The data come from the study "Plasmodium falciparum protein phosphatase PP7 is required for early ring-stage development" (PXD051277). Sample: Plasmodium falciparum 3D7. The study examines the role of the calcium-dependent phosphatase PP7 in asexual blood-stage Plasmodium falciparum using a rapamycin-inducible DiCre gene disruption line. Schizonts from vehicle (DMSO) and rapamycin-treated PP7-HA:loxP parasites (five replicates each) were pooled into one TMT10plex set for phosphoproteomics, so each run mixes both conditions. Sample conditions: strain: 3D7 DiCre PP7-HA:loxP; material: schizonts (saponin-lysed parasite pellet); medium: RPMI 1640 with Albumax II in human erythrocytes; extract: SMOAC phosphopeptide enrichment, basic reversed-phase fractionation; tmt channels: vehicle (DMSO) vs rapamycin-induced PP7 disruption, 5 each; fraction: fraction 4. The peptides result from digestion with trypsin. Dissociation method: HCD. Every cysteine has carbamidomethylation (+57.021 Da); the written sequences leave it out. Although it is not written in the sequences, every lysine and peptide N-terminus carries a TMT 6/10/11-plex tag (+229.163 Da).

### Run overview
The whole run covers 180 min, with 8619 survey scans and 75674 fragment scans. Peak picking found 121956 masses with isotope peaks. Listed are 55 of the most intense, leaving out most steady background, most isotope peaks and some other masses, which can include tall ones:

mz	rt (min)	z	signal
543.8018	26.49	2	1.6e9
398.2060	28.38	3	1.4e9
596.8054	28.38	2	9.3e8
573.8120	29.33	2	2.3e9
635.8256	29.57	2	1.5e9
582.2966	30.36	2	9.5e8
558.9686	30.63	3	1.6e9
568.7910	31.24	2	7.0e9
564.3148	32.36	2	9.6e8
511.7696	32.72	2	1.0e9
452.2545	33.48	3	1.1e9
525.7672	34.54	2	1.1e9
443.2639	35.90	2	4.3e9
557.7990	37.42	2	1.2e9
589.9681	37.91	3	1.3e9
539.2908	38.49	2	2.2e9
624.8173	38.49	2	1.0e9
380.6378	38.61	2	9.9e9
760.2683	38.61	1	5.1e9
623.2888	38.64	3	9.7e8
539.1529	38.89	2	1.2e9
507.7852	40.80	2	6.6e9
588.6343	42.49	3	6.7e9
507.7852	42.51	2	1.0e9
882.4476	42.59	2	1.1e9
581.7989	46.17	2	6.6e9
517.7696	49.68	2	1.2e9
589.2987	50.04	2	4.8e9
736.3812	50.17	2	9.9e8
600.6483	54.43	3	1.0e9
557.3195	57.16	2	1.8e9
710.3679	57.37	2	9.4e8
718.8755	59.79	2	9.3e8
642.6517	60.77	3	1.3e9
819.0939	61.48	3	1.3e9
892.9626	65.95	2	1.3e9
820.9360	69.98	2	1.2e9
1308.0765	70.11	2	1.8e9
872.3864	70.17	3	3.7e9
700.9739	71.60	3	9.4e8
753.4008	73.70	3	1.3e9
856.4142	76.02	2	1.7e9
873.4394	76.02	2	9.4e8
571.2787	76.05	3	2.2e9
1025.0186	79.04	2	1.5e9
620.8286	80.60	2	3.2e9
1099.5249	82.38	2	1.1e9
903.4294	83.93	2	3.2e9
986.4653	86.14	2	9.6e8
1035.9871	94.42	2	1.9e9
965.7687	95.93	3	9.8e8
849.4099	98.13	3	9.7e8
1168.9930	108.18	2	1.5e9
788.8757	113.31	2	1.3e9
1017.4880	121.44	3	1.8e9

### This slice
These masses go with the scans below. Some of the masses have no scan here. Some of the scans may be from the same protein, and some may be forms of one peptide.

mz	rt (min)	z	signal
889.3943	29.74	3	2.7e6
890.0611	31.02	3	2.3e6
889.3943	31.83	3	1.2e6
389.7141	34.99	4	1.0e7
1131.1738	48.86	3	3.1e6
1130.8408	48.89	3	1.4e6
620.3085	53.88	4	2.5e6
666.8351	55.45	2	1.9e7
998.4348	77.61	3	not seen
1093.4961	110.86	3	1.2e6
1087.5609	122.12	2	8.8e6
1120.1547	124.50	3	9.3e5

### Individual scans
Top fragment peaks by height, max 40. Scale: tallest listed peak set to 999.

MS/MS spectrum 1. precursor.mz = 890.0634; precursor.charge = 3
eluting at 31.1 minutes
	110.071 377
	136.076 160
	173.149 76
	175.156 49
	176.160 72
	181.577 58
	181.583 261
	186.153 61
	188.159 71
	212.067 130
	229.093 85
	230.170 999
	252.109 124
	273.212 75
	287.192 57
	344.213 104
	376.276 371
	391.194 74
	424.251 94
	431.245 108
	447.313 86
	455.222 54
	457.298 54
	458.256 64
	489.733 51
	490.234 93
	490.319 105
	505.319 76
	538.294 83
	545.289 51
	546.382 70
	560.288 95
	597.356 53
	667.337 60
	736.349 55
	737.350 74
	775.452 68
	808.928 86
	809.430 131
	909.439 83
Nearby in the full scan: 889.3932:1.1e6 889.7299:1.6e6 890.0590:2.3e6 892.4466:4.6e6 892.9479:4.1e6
Fragment ions:
376.276  y1
287.192  b1
424.251  b2
538.294  b3
667.337  b4
391.194  b5²⁺
909.439  b6
455.222  b6²⁺
489.733  b7-H3PO4²⁺
110.071  H immonium
136.076  Y immonium
230.170  intact tag
490.234  b7-H3PO4²⁺ M+1
Assignment: GHNENQS[+79.9663]YYQSTHNSSM[+15.9949]K as its M+2 isotope - possible, 45%; GHNENQSYYQSTHNS[+79.9663]SM[+15.9949]K as its M+2 isotope - unlikely, 10%; GHNENQSYY[+79.9663]QSTHNSSM[+15.9949]K as its M+2 isotope - unlikely, 5%; GHNENQSYYQS[+79.9663]THNSSM[+15.9949]K as its M+2 isotope - unlikely, 5%; other - unlikely, 35%
The fragments leave the site open.
Source protein: Uncharacterized protein (PF3D7_1132400, Q8II41), if the peptide is right

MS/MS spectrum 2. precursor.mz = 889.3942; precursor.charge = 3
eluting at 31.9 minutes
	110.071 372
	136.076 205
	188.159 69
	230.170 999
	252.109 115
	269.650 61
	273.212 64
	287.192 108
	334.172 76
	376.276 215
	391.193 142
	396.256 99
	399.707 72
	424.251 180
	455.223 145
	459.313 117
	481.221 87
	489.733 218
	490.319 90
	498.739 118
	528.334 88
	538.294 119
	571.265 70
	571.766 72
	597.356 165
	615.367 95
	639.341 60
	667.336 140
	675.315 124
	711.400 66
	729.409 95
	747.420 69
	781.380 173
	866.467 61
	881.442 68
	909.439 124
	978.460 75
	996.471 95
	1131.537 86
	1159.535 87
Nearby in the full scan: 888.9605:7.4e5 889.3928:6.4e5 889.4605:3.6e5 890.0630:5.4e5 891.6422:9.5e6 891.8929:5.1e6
Fragment ions:
376.276  y1
287.192  b1
424.251  b2
538.294  b3
269.650  b3²⁺
667.336  b4
334.172  b4²⁺
781.380  b5
391.193  b5²⁺
909.439  b6
455.223  b6²⁺
996.471  b7
498.739  b7²⁺
1159.535  b8
459.313  y2-CH4SO
978.460  b7-H2O
489.733  b7-H2O²⁺
571.265  b8-H2O²⁺
396.256  a2
639.341  a4
881.442  a6
1131.537  a8
252.109  internal HN
110.071  H immonium
136.076  Y immonium
230.170  intact tag
571.766  b8-H2O²⁺ M+1
Assignment: GHNENQSYYQSTHNS[+79.9663]SM[+15.9949]K - unlikely, 35%; GHNENQSYYQSTHNSS[+79.9663]M[+15.9949]K - unlikely, 20%; GHNENQSYYQS[+79.9663]THNSSM[+15.9949]K - unlikely, 20%; GHNENQSYYQST[+79.9663]HNSSM[+15.9949]K - unlikely, 15%
The fragments leave the site open.
Source protein: Uncharacterized protein (PF3D7_1132400, Q8II41)

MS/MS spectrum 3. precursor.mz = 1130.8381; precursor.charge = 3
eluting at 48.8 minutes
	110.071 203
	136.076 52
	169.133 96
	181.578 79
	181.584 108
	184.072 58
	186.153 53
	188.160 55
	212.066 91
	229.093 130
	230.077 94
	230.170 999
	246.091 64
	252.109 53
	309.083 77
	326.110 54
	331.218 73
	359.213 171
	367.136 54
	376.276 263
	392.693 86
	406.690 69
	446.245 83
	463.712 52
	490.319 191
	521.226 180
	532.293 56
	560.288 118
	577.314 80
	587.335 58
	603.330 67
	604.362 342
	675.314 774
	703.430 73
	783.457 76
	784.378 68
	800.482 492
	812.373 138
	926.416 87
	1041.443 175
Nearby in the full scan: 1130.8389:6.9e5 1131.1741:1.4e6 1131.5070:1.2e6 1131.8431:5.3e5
Fragment ions:
376.276  y1
490.319  y2
604.362  y3
703.430  y4
800.482  y5
359.213  b1
446.245  b2
560.288  b3
675.314  b4
812.373  b5
406.690  b5²⁺
926.416  b6
463.712  b6²⁺
1041.443  b7
521.226  b7²⁺
587.335  y3-NH3
783.457  y5-NH3
331.218  a1
532.293  a3
784.378  a5
229.093  internal NN
230.077  internal ND
246.091  internal NM
252.109  internal HN
367.136  internal NDH
110.071  H immonium
136.076  Y immonium
230.170  intact tag
Assignment: ESNDHNDYNDNNDNNNNMNIPVNNK - confident, 99%
Source protein: Uncharacterized protein (PF3D7_1132400, Q8II41)

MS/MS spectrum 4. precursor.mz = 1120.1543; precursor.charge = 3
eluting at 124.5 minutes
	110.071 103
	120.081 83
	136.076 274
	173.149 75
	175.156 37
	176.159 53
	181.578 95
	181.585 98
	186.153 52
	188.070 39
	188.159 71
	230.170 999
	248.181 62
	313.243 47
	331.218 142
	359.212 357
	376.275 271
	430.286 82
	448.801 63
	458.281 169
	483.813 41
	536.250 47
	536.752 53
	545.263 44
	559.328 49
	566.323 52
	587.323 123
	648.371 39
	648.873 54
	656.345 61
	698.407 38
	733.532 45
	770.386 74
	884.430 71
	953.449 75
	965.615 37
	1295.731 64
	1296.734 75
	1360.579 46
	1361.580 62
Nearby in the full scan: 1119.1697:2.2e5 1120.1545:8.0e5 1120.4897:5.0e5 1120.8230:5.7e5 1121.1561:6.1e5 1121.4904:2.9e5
Fragment ions:
376.275  y1
733.532  y2
448.801  y3²⁺
359.212  b1
458.281  b2
587.323  b3
965.615  y4-H3PO4
1295.731  y7-H3PO4
648.371  y7-H3PO4²⁺
656.345  b4-H3PO4
770.386  b5-H3PO4
884.430  b6-H3PO4
331.218  a1
430.286  a2
559.328  a3
120.081  F immonium
136.076  Y immonium
230.170  intact tag
648.873  y7-H3PO4²⁺ M+1
1296.734  y7-H3PO4 M+1
Assignment: EVES[+79.9663]NNS[+79.9663]YEDYFVTNDS[+79.9663]YKK - unlikely, 30%; EVES[+79.9663]NNSYEDY[+79.9663]FVTNDS[+79.9663]YKK - unlikely, 20%; EVES[+79.9663]NNSY[+79.9663]EDYFVTNDS[+79.9663]YKK - unlikely, 20%; EVES[+79.9663]NNS[+79.9663]YEDYFVT[+79.9663]NDSYKK - unlikely, 5%; other - unlikely, 25%
The fragments leave the site open.
Source protein: Uncharacterized protein (PF3D7_1132400, Q8II41), if the peptide is right

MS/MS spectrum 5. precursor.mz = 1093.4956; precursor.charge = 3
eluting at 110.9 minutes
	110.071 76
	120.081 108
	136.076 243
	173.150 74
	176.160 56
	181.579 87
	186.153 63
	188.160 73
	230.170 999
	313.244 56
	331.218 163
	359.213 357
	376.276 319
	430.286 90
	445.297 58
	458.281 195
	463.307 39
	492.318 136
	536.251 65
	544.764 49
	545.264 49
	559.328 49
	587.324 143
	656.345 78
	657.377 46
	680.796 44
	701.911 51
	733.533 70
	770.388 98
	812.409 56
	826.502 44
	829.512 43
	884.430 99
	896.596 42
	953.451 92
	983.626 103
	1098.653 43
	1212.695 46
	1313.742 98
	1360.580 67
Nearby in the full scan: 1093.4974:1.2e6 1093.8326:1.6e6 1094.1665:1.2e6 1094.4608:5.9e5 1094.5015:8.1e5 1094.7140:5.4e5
Fragment ions:
376.276  y1
733.533  y2
896.596  y3
983.626  y4
492.318  y4²⁺
1098.653  y5
1212.695  y6
1313.742  y7
657.377  y7²⁺
359.213  b1
458.281  b2
587.324  b3
656.345  b4-H3PO4
770.388  b5-H3PO4
884.430  b6-H3PO4
331.218  a1
430.286  a2
559.328  a3
120.081  F immonium
136.076  Y immonium
230.170  intact tag
Assignment: EVES[+79.9663]NNS[+79.9663]YEDYFVTNDSYKK - unlikely, 35%; EVES[+79.9663]NNSY[+79.9663]EDYFVTNDSYKK - unlikely, 25%; EVES[+79.9663]NNSYEDY[+79.9663]FVTNDSYKK - unlikely, 25%
The fragments leave the site open.
Source protein: Uncharacterized protein (PF3D7_1132400, Q8II41)

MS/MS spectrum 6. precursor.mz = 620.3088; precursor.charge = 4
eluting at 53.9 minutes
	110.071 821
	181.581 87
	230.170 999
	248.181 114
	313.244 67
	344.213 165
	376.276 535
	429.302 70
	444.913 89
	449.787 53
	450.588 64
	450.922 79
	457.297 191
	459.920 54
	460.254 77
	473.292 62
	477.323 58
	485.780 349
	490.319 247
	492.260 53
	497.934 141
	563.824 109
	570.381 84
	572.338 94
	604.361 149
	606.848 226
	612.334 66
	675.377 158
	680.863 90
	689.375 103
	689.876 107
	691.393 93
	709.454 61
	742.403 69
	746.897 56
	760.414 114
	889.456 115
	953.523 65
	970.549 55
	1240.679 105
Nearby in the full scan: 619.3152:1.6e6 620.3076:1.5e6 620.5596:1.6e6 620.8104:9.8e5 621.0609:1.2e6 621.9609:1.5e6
Fragment ions:
376.276  y1
490.319  y2
604.361  y3
691.393  y4
344.213  b1
457.297  b2
570.381  b3
970.549  b6
485.780  b6²⁺
563.824  b8²⁺
1240.679  b9
689.375  b10²⁺
459.920  b10³⁺
497.934  b11³⁺
473.292  y2-NH3
760.414  y5-H3PO4
889.456  y6-H3PO4
709.454  b4-NH3
953.523  b6-NH3
612.334  b9-NH3²⁺
680.863  b10-NH3²⁺
429.302  a2
110.071  H immonium
230.170  intact tag
460.254  b10³⁺ M+1
689.876  b10²⁺ M+1
Assignment: NILREDVGNHNES[+79.9663]SNNK - probable, 90%; NILREDVGNHNESS[+79.9663]NNK - unlikely, 10%
The fragments leave the site open.
Source protein: Uncharacterized protein (PF3D7_1132400, Q8II41)

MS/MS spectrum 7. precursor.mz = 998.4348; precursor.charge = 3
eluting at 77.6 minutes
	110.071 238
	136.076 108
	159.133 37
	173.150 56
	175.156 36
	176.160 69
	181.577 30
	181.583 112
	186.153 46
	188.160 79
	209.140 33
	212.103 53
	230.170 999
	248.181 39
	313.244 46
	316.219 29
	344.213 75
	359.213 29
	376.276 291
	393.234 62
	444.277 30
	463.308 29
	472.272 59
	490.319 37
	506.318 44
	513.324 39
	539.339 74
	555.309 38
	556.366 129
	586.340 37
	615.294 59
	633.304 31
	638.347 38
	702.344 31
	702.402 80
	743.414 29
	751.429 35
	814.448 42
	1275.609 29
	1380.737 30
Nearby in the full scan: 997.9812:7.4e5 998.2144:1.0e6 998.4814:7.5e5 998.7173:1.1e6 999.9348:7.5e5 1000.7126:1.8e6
Fragment ions:
376.276  y1
539.339  y2
702.402  y3
344.213  b1
472.272  b2
555.309  b3-CH4SO
702.344  b4-CH4SO
316.219  a1
444.277  a2
110.071  H immonium
136.076  Y immonium
230.170  intact tag
Assignment: NQM[+15.9949]M[+15.9949]ICNS[+79.9663]YHVDDDNIYYK - possible, 50%; NQM[+15.9949]M[+15.9949]ICNSY[+79.9663]HVDDDNIYYK - possible, 40%
The fragments leave the site open.
Source protein: Uncharacterized protein (PF3D7_1132400, Q8II41)

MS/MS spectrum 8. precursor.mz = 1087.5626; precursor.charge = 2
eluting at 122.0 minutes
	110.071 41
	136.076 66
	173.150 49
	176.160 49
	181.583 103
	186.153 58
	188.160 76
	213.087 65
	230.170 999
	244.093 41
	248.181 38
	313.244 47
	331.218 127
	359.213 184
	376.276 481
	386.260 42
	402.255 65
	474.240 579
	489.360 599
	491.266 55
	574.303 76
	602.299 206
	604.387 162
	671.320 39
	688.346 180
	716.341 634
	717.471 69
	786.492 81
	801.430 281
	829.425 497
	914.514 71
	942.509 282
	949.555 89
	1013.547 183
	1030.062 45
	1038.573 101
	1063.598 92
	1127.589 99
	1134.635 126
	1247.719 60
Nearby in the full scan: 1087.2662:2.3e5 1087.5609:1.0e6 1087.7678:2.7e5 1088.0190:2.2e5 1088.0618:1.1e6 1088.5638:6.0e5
Fragment ions:
376.276  y1
489.360  y2
604.387  y3
717.471  y4
359.213  b1
474.240  b2
602.299  b3
716.341  b4
829.425  b5
942.509  b6
1013.547  b7
1127.589  b8
786.492  y5-H3PO4
949.555  y6-H3PO4
1063.598  y7-H3PO4
1134.635  y8-H3PO4
1247.719  y9-H3PO4
331.218  a1
574.303  a3
688.346  a4
801.430  a5
914.514  a6
1038.573  precursor-H3PO4²⁺
244.093  internal DQ
136.076  Y immonium
230.170  intact tag
Assignment: EDQNLLANYS[+79.9663]IDIK - confident, 99%
Source protein: Uncharacterized protein (PF3D7_1132400, Q8II41)

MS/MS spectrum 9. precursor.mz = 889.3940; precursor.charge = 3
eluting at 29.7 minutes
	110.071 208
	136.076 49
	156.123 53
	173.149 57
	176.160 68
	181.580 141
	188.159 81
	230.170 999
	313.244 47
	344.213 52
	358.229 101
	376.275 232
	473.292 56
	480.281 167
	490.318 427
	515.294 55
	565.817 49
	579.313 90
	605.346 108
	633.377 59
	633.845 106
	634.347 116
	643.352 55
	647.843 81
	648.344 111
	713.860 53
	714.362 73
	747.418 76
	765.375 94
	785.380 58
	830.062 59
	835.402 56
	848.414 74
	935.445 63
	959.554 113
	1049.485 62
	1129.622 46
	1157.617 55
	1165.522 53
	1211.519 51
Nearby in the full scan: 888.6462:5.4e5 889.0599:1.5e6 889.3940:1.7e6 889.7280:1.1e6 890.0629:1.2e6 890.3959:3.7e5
Fragment ions:
376.275  y1
633.377  y4-CH4SO
747.418  y5-CH4SO
110.071  H immonium
136.076  Y immonium
230.170  intact tag
Assignment: GHNENQSYY[+79.9663]QSTHNSSM[+15.9949]K - unlikely, 15%; GHNENQSY[+79.9663]YQSTHNSSM[+15.9949]K - unlikely, 10%; GHNENQSYYQSTHNS[+79.9663]SM[+15.9949]K - unlikely, 10%; GHNENQSYYQSTHNSS[+79.9663]M[+15.9949]K - unlikely, 5%; other - possible, 60%
The fragments leave the site open.
Source protein: Uncharacterized protein (PF3D7_1132400, Q8II41), if the peptide is right

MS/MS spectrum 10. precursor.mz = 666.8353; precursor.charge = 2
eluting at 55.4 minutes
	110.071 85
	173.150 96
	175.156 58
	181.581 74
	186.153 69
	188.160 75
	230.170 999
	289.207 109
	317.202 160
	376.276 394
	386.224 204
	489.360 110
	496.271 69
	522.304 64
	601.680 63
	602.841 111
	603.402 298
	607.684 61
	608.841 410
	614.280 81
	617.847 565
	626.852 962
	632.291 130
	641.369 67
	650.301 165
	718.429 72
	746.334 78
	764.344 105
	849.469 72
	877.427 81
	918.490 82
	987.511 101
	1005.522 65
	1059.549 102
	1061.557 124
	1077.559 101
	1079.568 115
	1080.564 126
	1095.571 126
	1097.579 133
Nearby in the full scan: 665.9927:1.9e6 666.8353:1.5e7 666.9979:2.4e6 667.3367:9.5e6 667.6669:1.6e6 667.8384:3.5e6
Fragment ions:
376.276  y1
489.360  y2
603.402  y3
718.429  y4
849.469  y5
317.202  b1
918.490  y6-H3PO4
386.224  b2-H3PO4
632.291  b4-H3PO4
746.334  b5-H3PO4
289.207  a1
617.847  precursor-H3PO4²⁺
230.170  intact tag
Assignment: SS[+79.9663]MDNIK - confident, 99%
Source protein: Uncharacterized protein (PF3D7_1132400, Q8II41)

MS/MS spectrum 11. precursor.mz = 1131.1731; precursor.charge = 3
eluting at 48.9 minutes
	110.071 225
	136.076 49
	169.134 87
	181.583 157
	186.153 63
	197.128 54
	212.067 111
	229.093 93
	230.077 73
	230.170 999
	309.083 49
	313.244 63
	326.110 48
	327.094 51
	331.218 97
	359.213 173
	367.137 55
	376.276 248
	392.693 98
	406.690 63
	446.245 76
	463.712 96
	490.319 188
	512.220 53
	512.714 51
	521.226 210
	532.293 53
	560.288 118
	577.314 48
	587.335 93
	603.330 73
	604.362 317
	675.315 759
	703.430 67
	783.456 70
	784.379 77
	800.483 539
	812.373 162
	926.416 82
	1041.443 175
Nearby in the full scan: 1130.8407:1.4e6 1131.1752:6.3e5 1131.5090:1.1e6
Fragment ions:
376.276  y1
490.319  y2
604.362  y3
703.430  y4
800.483  y5
359.213  b1
446.245  b2
560.288  b3
675.315  b4
812.373  b5
406.690  b5²⁺
926.416  b6
463.712  b6²⁺
1041.443  b7
521.226  b7²⁺
587.335  y3-NH3
783.456  y5-NH3
512.220  b7-H2O²⁺
512.714  b7-NH3²⁺
331.218  a1
532.293  a3
784.379  a5
169.134  internal PV-CO
197.128  internal PV
229.093  internal NN
230.077  internal ND
367.137  internal NDH
110.071  H immonium
136.076  Y immonium
230.170  intact tag
Assignment: ESNDHNDYNDNNDNNNNMNIPVNNK as its M+1 isotope - probable, 85%; other - unlikely, 15%
Source protein: Uncharacterized protein (PF3D7_1132400, Q8II41)

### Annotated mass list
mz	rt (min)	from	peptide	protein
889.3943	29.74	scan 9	GHNENQSYY[+79.9663]QSTHNSSM[+15.9949]K (only a guess)	Uncharacterized protein (Q8II41), if the peptide is right
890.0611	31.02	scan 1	GHNENQS[+79.9663]YYQSTHNSSM[+15.9949]K as its M+2 isotope (only a guess)	Uncharacterized protein (Q8II41), if the peptide is right
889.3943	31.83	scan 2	GHNENQSYYQSTHNS[+79.9663]SM[+15.9949]K (site uncertain)	Uncharacterized protein (Q8II41)
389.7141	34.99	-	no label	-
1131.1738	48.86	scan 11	ESNDHNDYNDNNDNNNNMNIPVNNK as its M+1 isotope	Uncharacterized protein (Q8II41)
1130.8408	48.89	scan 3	ESNDHNDYNDNNDNNNNMNIPVNNK	Uncharacterized protein (Q8II41)
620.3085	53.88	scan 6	NILREDVGNHNES[+79.9663]SNNK (site uncertain)	Uncharacterized protein (Q8II41)
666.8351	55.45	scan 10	SS[+79.9663]MDNIK	Uncharacterized protein (Q8II41)
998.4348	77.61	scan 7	NQM[+15.9949]M[+15.9949]ICNS[+79.9663]YHVDDDNIYYK (site uncertain)	Uncharacterized protein (Q8II41)
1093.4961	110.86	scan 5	EVES[+79.9663]NNS[+79.9663]YEDYFVTNDSYKK (site uncertain)	Uncharacterized protein (Q8II41)
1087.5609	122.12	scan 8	EDQNLLANYS[+79.9663]IDIK	Uncharacterized protein (Q8II41)
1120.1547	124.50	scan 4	EVES[+79.9663]NNS[+79.9663]YEDYFVTNDS[+79.9663]YKK (only a guess)	Uncharacterized protein (Q8II41), if the peptide is right

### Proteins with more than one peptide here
- Scans 2, 3, 5, 6, 7, 8, 10 and 11: 7 peptides of Uncharacterized protein (PF3D7_1132400, Q8II41). These scans cover residues 495-519, 632-665, 729-763, 768-786 and 791-797 of its 1461 residues. Scans 1, 4 and 9 may belong here too.